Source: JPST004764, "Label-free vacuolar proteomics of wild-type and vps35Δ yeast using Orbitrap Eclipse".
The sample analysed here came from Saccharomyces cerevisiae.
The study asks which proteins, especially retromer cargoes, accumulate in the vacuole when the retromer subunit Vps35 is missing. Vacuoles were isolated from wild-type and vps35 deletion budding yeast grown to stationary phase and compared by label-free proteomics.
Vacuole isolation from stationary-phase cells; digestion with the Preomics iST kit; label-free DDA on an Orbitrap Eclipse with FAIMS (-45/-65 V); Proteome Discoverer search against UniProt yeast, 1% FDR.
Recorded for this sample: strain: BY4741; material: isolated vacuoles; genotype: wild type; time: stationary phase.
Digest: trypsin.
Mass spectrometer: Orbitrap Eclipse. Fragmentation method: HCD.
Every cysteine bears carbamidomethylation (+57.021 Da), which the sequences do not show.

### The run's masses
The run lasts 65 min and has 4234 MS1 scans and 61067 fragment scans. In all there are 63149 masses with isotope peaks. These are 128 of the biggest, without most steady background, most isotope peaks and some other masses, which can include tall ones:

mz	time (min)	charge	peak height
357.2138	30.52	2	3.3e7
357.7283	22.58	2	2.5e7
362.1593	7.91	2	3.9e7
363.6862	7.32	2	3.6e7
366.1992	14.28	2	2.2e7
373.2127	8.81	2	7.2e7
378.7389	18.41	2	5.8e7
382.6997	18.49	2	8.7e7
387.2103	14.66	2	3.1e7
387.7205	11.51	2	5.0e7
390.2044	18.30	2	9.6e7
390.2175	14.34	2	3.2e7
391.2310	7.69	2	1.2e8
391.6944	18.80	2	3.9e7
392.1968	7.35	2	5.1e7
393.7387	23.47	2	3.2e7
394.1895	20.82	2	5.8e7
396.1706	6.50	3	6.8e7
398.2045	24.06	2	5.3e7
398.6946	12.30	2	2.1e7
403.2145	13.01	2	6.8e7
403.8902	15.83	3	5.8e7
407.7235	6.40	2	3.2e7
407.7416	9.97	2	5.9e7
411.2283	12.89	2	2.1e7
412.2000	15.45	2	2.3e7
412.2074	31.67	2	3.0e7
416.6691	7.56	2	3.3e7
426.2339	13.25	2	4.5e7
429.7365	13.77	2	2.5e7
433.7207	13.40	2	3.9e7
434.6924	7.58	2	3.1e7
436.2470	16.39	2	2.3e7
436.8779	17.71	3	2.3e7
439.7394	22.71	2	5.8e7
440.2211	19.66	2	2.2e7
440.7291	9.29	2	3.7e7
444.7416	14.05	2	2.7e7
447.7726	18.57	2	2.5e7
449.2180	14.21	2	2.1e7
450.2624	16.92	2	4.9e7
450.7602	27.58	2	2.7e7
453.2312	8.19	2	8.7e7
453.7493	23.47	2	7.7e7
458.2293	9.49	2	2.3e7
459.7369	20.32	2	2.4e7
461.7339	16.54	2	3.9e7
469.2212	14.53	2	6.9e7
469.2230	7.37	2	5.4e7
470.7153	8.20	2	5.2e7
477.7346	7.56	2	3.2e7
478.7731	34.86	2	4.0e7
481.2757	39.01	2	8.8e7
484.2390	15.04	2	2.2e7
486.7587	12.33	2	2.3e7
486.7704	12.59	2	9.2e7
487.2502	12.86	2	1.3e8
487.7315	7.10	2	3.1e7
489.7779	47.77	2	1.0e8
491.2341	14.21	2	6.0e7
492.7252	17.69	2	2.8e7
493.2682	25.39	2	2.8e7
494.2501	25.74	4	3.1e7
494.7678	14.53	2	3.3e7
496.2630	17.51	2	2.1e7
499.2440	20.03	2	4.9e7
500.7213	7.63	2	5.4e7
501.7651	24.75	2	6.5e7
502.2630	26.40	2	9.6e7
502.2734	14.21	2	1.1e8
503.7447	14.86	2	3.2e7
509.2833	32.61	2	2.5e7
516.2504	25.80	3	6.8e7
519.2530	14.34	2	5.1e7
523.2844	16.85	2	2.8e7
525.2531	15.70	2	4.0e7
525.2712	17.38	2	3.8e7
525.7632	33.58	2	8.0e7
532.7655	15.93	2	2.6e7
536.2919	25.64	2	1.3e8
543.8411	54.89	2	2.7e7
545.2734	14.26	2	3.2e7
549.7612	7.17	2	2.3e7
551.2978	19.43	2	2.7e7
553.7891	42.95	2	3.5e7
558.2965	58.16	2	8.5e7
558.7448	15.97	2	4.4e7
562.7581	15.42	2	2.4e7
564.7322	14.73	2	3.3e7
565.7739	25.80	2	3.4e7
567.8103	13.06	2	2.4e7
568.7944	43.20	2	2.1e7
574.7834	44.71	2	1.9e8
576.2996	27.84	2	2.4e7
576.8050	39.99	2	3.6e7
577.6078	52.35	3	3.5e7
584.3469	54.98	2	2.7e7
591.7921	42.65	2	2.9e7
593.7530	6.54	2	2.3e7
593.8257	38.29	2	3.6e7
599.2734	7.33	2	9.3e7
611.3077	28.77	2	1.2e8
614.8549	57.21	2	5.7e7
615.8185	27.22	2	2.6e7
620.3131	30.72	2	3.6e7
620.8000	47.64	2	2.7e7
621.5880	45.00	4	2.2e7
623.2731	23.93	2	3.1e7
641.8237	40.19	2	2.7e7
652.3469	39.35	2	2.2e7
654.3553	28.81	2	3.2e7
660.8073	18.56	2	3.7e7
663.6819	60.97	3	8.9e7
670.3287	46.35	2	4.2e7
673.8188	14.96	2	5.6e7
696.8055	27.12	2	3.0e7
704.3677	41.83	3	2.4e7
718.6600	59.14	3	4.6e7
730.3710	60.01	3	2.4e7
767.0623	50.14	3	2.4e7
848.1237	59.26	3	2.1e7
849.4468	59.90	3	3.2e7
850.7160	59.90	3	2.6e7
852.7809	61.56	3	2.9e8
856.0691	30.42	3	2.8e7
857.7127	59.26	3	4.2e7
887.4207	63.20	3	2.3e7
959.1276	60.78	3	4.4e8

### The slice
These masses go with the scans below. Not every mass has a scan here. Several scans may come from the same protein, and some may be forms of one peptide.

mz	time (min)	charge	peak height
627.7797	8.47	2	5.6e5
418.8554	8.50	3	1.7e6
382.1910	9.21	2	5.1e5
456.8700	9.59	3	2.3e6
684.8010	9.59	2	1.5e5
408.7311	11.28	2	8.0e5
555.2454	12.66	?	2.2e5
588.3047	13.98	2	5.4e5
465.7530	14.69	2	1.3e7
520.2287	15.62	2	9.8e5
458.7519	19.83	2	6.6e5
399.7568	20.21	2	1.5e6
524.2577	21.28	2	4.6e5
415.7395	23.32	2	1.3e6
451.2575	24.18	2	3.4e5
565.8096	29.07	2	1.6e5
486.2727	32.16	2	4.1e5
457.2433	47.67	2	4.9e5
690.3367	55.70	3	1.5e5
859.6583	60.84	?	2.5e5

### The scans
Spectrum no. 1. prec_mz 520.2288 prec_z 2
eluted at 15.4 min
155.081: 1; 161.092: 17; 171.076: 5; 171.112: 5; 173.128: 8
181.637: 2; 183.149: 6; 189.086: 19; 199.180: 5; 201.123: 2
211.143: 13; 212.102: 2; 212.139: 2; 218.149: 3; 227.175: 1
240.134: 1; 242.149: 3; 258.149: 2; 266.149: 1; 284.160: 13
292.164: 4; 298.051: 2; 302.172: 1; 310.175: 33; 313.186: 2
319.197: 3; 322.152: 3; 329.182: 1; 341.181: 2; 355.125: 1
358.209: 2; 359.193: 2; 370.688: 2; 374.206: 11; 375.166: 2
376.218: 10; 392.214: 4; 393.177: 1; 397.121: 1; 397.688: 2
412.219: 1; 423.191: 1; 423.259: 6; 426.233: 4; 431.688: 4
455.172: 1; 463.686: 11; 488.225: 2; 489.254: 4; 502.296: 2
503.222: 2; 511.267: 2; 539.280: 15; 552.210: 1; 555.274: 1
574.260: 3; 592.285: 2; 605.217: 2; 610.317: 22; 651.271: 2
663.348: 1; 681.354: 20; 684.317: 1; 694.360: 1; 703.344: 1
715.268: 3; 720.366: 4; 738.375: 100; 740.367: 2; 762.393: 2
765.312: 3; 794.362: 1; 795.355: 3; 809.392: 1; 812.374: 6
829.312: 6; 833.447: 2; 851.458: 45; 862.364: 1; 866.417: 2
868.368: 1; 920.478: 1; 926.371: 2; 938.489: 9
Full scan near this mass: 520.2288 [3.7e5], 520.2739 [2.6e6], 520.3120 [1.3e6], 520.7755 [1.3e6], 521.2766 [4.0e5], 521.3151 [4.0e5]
Ranking: {"LPNYDDM[Oxidation]R": "likely, 70%"}
From: Pyruvate kinase 1 (CDC19, P00549), if the peptide is right
What each peak is:
| m/z | ion |
|---|---|
| 322.15 | y2 |
| 552.21 | y4 |
| 715.27 | y5 |
| 829.31 | y6 |
| 926.37 | y7 |
| 463.69 | y7^2+ |
| 211.14 | b2 |
| 651.27 | y5-CH4SO |
| 765.31 | y6-CH4SO |
| 862.36 | y7-CH4SO |
| 431.69 | y7-CH4SO^2+ |
| 455.17 | y7-NH3^2+ |
| 183.15 | a2 |
| 488.23 | precursor-CH4SO^2+ |

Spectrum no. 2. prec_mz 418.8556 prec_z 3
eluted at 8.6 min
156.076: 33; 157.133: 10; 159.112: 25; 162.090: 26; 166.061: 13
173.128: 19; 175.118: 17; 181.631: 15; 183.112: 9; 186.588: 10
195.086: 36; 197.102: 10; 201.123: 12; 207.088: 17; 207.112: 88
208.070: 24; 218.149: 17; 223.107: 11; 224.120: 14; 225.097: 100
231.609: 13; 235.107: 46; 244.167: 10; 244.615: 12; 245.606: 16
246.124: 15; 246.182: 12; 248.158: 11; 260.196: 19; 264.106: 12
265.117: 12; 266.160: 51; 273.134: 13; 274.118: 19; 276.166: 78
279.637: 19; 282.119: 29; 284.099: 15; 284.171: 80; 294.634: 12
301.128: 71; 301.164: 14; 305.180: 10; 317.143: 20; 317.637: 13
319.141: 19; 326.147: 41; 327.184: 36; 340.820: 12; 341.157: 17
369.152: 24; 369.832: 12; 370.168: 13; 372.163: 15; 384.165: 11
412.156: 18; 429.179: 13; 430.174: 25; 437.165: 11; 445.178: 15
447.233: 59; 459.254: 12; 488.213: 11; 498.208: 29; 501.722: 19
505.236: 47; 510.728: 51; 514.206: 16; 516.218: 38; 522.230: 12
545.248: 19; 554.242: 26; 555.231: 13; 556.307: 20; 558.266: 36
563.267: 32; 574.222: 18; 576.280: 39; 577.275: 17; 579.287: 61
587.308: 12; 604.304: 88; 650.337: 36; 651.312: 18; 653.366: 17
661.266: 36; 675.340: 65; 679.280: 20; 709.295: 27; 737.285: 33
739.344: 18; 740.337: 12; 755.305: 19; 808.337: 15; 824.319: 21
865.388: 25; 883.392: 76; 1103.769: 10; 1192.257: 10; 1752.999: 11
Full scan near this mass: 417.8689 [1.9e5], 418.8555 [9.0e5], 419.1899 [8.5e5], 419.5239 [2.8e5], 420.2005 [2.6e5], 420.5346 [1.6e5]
Ranking: {"FSHGSYEYHK": "confident, 99%"}
From: Pyruvate kinase 1 (CDC19, P00549)
What each peak is:
| m/z | ion |
|---|---|
| 284.17 | y2 |
| 447.23 | y3 |
| 224.12 | y3^2+ |
| 576.28 | y4 |
| 739.34 | y5 |
| 370.17 | y5^2+ |
| 883.39 | y7 |
| 510.73 | y8^2+ |
| 340.82 | y8^3+ |
| 554.24 | y9^2+ |
| 369.83 | y9^3+ |
| 235.11 | b2 |
| 372.16 | b3 |
| 186.59 | b3^2+ |
| 516.22 | b5 |
| 679.28 | b6 |
| 266.16 | y2-H2O |
| 558.27 | y4-H2O |
| 279.64 | y4-H2O^2+ |
| 865.39 | y7-H2O |
| 501.72 | y8-H2O^2+ |
| 498.21 | b5-H2O |
| 661.27 | b6-H2O |
| 207.11 | a2 |
| 282.12 | int SHG |
| 369.15 | int SHGS |
| 430.17 | int EYH |
| 437.17 | int GSYE |
| 445.18 | int HGSY |

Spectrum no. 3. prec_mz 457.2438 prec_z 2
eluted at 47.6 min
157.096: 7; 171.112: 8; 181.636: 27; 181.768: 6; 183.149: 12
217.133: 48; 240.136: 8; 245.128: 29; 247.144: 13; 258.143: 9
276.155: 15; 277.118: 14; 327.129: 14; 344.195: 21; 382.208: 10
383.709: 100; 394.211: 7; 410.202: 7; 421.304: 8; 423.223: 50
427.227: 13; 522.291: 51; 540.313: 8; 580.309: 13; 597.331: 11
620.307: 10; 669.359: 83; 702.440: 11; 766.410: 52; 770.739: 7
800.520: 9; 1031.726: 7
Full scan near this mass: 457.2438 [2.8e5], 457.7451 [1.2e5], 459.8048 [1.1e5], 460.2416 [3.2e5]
Ranking: {"FPFVFEK": "confident, 99%"}
From: Pyruvate kinase 1 (CDC19, P00549)
What each peak is:
| m/z | ion |
|---|---|
| 276.16 | y2 |
| 423.22 | y3 |
| 522.29 | y4 |
| 669.36 | y5 |
| 766.41 | y6 |
| 383.71 | y6^2+ |
| 245.13 | b2 |
| 258.14 | y2-H2O |
| 217.13 | a2 |
| 247.14 | int FV |
| 277.12 | int FE |
| 344.20 | int PFV |
| 394.21 | int FVF |
| 620.31 | int PFVFE |

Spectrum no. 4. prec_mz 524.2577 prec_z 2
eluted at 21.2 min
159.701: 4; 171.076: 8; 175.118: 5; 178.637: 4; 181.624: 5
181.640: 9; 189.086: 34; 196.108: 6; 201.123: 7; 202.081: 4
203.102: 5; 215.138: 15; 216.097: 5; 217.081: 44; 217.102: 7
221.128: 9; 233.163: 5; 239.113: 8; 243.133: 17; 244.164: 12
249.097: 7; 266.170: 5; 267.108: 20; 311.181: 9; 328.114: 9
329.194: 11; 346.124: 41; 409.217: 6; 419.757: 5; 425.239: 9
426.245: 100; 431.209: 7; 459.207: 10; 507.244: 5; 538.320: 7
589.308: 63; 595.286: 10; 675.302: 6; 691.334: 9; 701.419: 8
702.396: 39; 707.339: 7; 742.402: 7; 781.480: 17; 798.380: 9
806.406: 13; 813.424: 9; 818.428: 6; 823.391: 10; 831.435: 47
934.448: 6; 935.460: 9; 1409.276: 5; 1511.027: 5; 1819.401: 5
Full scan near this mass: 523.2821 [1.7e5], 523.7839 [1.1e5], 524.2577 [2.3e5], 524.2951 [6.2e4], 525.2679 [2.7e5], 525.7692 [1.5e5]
Ranking: {"SEELYPGRP": "confident, 99%"}
From: Pyruvate kinase 1 (CDC19, P00549)
What each peak is:
| m/z | ion |
|---|---|
| 329.19 | y3 |
| 426.25 | y4 |
| 589.31 | y5 |
| 702.40 | y6 |
| 831.44 | y7 |
| 217.08 | b2 |
| 346.12 | b3 |
| 459.21 | b4 |
| 311.18 | y3-H2O |
| 409.22 | y4-NH3 |
| 813.42 | y7-H2O |
| 328.11 | b3-H2O |
| 189.09 | a2 |
| 215.14 | int EL-CO |
| 243.13 | int EL |

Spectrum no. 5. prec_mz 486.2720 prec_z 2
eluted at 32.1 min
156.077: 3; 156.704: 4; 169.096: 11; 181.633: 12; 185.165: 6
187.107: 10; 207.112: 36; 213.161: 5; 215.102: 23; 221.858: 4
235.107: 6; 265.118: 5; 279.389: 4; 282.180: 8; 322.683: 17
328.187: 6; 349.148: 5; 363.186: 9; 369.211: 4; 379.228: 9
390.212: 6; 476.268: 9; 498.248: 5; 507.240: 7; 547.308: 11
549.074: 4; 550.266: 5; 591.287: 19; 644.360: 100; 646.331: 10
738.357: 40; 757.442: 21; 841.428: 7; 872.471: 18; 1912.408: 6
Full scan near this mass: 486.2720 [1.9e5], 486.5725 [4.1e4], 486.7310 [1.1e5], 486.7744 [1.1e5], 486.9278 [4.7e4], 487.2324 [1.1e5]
Ranking: {"VDLPALSEK": "confident, 99%"}
From: Pyruvate kinase 1 (CDC19, P00549)
What each peak is:
| m/z | ion |
|---|---|
| 363.19 | y3 |
| 476.27 | y4 |
| 547.31 | y5 |
| 644.36 | y6 |
| 322.68 | y6^2+ |
| 757.44 | y7 |
| 379.23 | y7^2+ |
| 872.47 | y8 |
| 215.10 | b2 |
| 328.19 | b3 |
| 187.11 | a2 |
| 169.10 | int PA |
| 282.18 | int LPA |
| 369.21 | int PALS |

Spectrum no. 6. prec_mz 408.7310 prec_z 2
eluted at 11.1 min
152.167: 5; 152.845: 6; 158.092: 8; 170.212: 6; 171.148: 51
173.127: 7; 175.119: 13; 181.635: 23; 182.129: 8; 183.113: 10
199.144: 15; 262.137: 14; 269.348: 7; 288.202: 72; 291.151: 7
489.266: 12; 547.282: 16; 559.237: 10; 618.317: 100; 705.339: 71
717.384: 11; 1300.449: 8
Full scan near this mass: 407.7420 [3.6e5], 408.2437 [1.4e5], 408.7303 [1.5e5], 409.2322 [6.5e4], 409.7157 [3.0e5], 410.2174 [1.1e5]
Ranking: {"VVAGSDLR": "confident, 99%"}
From: Pyruvate kinase 1 (CDC19, P00549)
What each peak is:
| m/z | ion |
|---|---|
| 175.12 | y1 |
| 288.20 | y2 |
| 547.28 | y5 |
| 618.32 | y6 |
| 717.38 | y7 |
| 199.14 | b2 |
| 158.09 | y1-NH3 |
| 171.15 | a2 |

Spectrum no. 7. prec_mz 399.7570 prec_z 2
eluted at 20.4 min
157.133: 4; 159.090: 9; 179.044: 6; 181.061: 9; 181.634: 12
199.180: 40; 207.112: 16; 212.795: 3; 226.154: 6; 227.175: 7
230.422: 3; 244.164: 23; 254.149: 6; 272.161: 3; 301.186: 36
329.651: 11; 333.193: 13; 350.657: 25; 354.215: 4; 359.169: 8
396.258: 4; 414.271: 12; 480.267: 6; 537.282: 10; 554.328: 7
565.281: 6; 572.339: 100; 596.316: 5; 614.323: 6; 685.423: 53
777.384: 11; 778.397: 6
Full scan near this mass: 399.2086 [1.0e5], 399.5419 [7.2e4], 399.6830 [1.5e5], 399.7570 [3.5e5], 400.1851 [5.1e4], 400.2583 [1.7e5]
Ranking: {"IIGTIGPK": "confident, 99%"}
From: Pyruvate kinase 1 (CDC19, P00549) (or a close relative)
What each peak is:
| m/z | ion |
|---|---|
| 244.16 | y2 |
| 301.19 | y3 |
| 414.27 | y4 |
| 572.34 | y6 |
| 685.42 | y7 |
| 227.18 | b2 |
| 226.15 | y2-H2O |
| 396.26 | y4-H2O |
| 554.33 | y6-H2O |
| 199.18 | a2 |
| 254.15 | int IGT-H2O |
| 272.16 | int IGT |

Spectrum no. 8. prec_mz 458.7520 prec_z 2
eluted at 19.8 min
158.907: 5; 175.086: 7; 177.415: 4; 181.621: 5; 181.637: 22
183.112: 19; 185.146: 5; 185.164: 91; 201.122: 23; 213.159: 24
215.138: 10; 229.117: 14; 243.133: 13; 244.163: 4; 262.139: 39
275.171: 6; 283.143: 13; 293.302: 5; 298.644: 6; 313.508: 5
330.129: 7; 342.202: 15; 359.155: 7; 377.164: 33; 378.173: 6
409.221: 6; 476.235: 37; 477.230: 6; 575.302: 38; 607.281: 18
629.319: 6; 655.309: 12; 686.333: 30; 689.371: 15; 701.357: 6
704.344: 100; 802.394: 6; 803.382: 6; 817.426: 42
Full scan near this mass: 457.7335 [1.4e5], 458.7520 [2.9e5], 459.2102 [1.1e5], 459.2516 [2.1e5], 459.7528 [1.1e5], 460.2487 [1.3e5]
Ranking: {"VLEVVDDK": "confident, 99%"}
From: Pyruvate kinase 1 (CDC19, P00549)
What each peak is:
| m/z | ion |
|---|---|
| 262.14 | y2 |
| 377.16 | y3 |
| 476.24 | y4 |
| 575.30 | y5 |
| 704.34 | y6 |
| 817.43 | y7 |
| 409.22 | y7^2+ |
| 213.16 | b2 |
| 342.20 | b3 |
| 359.16 | y3-H2O |
| 686.33 | y6-H2O |
| 185.16 | a2 |
| 201.12 | int EV-CO |
| 215.14 | int LE-CO |
| 229.12 | int EV |
| 243.13 | int LE |
| 330.13 | int VDD |

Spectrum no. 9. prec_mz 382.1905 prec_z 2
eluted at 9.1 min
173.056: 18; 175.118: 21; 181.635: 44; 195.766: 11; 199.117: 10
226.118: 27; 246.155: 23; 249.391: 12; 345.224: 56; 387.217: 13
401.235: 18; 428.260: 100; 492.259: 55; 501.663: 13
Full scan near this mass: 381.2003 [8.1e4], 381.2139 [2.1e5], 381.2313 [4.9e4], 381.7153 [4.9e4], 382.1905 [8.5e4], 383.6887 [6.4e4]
Ranking: {"DGVM[Oxidation]VAR": "confident, 99%"}
From: Pyruvate kinase 1 (CDC19, P00549)
What each peak is:
| m/z | ion |
|---|---|
| 175.12 | y1 |
| 246.16 | y2 |
| 345.22 | y3 |
| 492.26 | y4 |
| 173.06 | b2 |
| 428.26 | y4-CH4SO |

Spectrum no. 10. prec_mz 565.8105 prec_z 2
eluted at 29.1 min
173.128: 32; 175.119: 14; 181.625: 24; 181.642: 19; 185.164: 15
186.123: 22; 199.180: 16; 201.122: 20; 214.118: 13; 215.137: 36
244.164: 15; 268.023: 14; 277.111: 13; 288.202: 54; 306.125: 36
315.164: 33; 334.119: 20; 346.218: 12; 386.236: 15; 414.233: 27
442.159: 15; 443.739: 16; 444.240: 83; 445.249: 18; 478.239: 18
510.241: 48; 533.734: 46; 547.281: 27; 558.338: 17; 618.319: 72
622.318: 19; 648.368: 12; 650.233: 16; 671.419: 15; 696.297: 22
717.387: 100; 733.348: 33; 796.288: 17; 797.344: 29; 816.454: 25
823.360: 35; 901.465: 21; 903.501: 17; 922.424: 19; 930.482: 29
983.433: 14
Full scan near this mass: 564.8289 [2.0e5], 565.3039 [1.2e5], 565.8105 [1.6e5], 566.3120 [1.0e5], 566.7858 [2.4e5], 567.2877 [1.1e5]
Relative to scan 6, this peptide measures about 314.16 Da heavier. The peaks in common include scan 6's y1, y2, y5, y6 and y7.
Ranking: {"SLNVVAGSDLR": "confident, 99%"}
From: Pyruvate kinase 1 (CDC19, P00549)
What each peak is:
| m/z | ion |
|---|---|
| 175.12 | y1 |
| 288.20 | y2 |
| 547.28 | y5 |
| 618.32 | y6 |
| 717.39 | y7 |
| 816.45 | y8 |
| 201.12 | b2 |
| 315.16 | b3 |
| 414.23 | b4 |
| 173.13 | a2 |
| 386.24 | a4 |

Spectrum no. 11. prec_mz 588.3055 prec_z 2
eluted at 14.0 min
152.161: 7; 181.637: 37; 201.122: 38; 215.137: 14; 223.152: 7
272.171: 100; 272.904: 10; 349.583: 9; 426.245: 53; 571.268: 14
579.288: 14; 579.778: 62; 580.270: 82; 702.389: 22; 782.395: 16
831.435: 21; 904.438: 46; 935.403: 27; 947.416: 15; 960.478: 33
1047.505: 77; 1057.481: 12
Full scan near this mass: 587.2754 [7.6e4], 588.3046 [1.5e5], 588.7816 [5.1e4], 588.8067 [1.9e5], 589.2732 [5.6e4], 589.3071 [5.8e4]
Relative to scan 4, this peptide measures about 128.10 Da heavier. The peaks in common include that scan's y4, y6 and y7.
Ranking: {"KSEELYPGRP": "confident, 99%"}
From: Pyruvate kinase 1 (CDC19, P00549)
What each peak is:
| m/z | ion |
|---|---|
| 272.17 | y2 |
| 426.25 | y4 |
| 702.39 | y6 |
| 831.44 | y7 |
| 960.48 | y8 |
| 1047.51 | y9 |
| 904.44 | b8 |

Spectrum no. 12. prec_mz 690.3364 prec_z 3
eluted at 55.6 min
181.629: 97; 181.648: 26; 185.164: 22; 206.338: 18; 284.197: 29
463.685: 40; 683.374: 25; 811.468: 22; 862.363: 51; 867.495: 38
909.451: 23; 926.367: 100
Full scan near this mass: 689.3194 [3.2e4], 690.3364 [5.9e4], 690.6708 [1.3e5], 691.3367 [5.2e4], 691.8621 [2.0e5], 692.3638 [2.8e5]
Ranking: {"AVIAEQAIAYLPNYDDM[Oxidation]R": "possible, 60%"}
From: Pyruvate kinase 1 (CDC19, P00549), if the peptide is right
What each peak is:
| m/z | ion |
|---|---|
| 926.37 | y7 |
| 463.69 | y7^2+ |
| 284.20 | b3 |
| 683.37 | b7 |
| 867.50 | b9 |

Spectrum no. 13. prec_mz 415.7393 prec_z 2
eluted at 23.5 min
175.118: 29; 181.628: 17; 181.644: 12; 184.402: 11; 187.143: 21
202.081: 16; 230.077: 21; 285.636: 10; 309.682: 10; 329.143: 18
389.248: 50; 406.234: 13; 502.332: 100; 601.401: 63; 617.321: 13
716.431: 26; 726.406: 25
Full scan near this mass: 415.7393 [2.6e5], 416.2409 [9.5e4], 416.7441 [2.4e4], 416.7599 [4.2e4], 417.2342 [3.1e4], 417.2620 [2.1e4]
Ranking: {"NDVLTIR": "confident, 99%"}
From: Pyruvate kinase 1 (CDC19, P00549)
What each peak is:
| m/z | ion |
|---|---|
| 175.12 | y1 |
| 389.25 | y3 |
| 502.33 | y4 |
| 601.40 | y5 |
| 716.43 | y6 |
| 230.08 | b2 |
| 329.14 | b3 |
| 202.08 | a2 |

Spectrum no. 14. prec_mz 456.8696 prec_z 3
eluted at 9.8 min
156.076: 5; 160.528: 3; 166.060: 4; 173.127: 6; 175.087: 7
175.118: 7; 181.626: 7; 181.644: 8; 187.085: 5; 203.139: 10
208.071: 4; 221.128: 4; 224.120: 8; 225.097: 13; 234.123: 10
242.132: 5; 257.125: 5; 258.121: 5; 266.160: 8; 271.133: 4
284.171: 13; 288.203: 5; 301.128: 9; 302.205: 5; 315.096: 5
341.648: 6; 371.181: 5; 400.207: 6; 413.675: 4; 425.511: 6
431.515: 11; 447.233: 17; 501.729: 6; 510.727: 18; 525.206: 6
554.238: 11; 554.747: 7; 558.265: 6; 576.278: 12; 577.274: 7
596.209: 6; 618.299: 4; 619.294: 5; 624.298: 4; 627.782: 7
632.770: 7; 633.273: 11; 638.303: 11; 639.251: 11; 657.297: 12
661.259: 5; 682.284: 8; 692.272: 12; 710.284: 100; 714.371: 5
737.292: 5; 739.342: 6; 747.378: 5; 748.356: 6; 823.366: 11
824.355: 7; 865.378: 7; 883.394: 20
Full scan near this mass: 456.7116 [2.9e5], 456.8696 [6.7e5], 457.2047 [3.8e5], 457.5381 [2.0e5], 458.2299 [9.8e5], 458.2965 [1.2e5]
Relative to scan 2, the neutral mass is about 114.04 Da heavier. Shared peaks include scan 2's y2, y3, y3^2+, y4, y5, y7, y8^2+ and y9^2+.
Ranking: {"NFSHGSYEYHK": "confident, 99%"}
From: Pyruvate kinase 1 (CDC19, P00549)
What each peak is:
| m/z | ion |
|---|---|
| 284.17 | y2 |
| 447.23 | y3 |
| 224.12 | y3^2+ |
| 576.28 | y4 |
| 739.34 | y5 |
| 883.39 | y7 |
| 510.73 | y8^2+ |
| 554.24 | y9^2+ |
| 627.78 | y10^2+ |
| 266.16 | y2-H2O |
| 558.27 | y4-H2O |
| 865.38 | y7-H2O |
| 501.73 | y8-H2O^2+ |
| 234.12 | a2 |

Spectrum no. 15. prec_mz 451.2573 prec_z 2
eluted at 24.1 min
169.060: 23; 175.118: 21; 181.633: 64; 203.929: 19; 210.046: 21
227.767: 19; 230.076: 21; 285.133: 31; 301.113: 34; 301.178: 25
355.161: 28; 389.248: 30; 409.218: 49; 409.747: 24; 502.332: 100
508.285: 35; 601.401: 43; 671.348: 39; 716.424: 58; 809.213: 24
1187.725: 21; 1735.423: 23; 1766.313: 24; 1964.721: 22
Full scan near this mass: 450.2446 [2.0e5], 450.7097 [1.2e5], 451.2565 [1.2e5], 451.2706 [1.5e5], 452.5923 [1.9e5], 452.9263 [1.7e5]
Relative to scan 13, the neutral mass is about 71.04 Da heavier. Recurring here: scan 13's y1, y3, y4, y5 and y6. Moved by the same mass: scan 13's b2 to 301.11 (b3 here).
Ranking: {"ANDVLTIR": "confident, 99%"}
From: Pyruvate kinase 1 (CDC19, P00549)
What each peak is:
| m/z | ion |
|---|---|
| 175.12 | y1 |
| 389.25 | y3 |
| 502.33 | y4 |
| 601.40 | y5 |
| 716.42 | y6 |
| 301.11 | b3 |
| 169.06 | b2-NH3 |

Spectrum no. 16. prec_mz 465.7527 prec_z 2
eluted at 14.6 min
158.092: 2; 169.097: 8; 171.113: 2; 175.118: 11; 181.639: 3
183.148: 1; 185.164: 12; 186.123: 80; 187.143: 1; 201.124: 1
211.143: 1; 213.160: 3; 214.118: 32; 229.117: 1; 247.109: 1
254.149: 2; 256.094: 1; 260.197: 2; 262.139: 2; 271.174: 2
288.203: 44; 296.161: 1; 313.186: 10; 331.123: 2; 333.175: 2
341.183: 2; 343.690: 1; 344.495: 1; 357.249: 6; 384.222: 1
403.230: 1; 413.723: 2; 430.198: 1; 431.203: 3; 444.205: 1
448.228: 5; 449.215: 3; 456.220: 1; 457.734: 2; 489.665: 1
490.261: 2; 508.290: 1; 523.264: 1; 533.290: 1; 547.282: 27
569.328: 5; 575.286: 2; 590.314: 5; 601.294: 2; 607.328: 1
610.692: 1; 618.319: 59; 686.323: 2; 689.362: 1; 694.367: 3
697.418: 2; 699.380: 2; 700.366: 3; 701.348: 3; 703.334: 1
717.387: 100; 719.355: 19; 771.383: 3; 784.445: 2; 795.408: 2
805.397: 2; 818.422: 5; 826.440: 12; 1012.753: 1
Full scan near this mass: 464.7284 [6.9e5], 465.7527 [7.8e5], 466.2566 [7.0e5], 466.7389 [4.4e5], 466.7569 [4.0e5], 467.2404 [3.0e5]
Compared with scan 6, this peptide measures about 114.04 Da heavier. The peaks in common include scan 6's y1, y2, y5, y6 and y7. Shifted by that mass: scan 6's b2 to 313.19 (b3 here).
Ranking: {"NVVAGSDLR": "confident, 99%"}
From: Pyruvate kinase 1 (CDC19, P00549)
What each peak is:
| m/z | ion |
|---|---|
| 175.12 | y1 |
| 288.20 | y2 |
| 403.23 | y3 |
| 490.26 | y4 |
| 547.28 | y5 |
| 618.32 | y6 |
| 717.39 | y7 |
| 214.12 | b2 |
| 313.19 | b3 |
| 384.22 | b4 |
| 158.09 | y1-NH3 |
| 271.17 | y2-NH3 |
| 601.29 | y6-NH3 |
| 699.38 | y7-H2O |
| 700.37 | y7-NH3 |
| 296.16 | b3-NH3 |
| 186.12 | a2 |
| 171.11 | int VA |
| 201.12 | int DL-CO |
| 229.12 | int DL |
| 331.12 | int AGSD |

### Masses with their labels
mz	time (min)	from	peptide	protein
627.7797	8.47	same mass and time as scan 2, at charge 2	FSHGSYEYHK	CDC19
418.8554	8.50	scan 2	FSHGSYEYHK	CDC19
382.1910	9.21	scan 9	DGVM[Oxidation]VAR	CDC19
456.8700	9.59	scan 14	NFSHGSYEYHK	CDC19
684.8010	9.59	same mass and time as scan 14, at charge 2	NFSHGSYEYHK	CDC19
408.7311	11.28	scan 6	VVAGSDLR	CDC19
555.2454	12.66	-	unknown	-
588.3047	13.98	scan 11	KSEELYPGRP	CDC19
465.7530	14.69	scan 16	NVVAGSDLR	CDC19
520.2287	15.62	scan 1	LPNYDDM[Oxidation]R (uncertain)	CDC19, if the peptide is right
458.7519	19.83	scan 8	VLEVVDDK	CDC19
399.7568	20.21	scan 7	IIGTIGPK	CDC19 (or a close relative)
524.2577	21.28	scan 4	SEELYPGRP	CDC19
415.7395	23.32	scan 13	NDVLTIR	CDC19
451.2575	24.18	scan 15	ANDVLTIR	CDC19
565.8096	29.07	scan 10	SLNVVAGSDLR	CDC19
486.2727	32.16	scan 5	VDLPALSEK	CDC19
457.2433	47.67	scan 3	FPFVFEK	CDC19
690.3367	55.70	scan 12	AVIAEQAIAYLPNYDDM[Oxidation]R (uncertain)	CDC19, if the peptide is right
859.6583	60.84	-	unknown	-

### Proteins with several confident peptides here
- Scans 2, 3, 4, 5, 6, 7, 8, 9, 10, 11, 13, 14, 15 and 16: 14 peptides of Pyruvate kinase 1 (CDC19, P00549). These scans cover residues 9-19, 23-30, 51-61, 69-78, 154-161, 186-194, 218-225, 258-264 and 440-446 of its 500 residues. 1 of the peptides could also come from a close relative. Scans 1 and 12 may belong here too.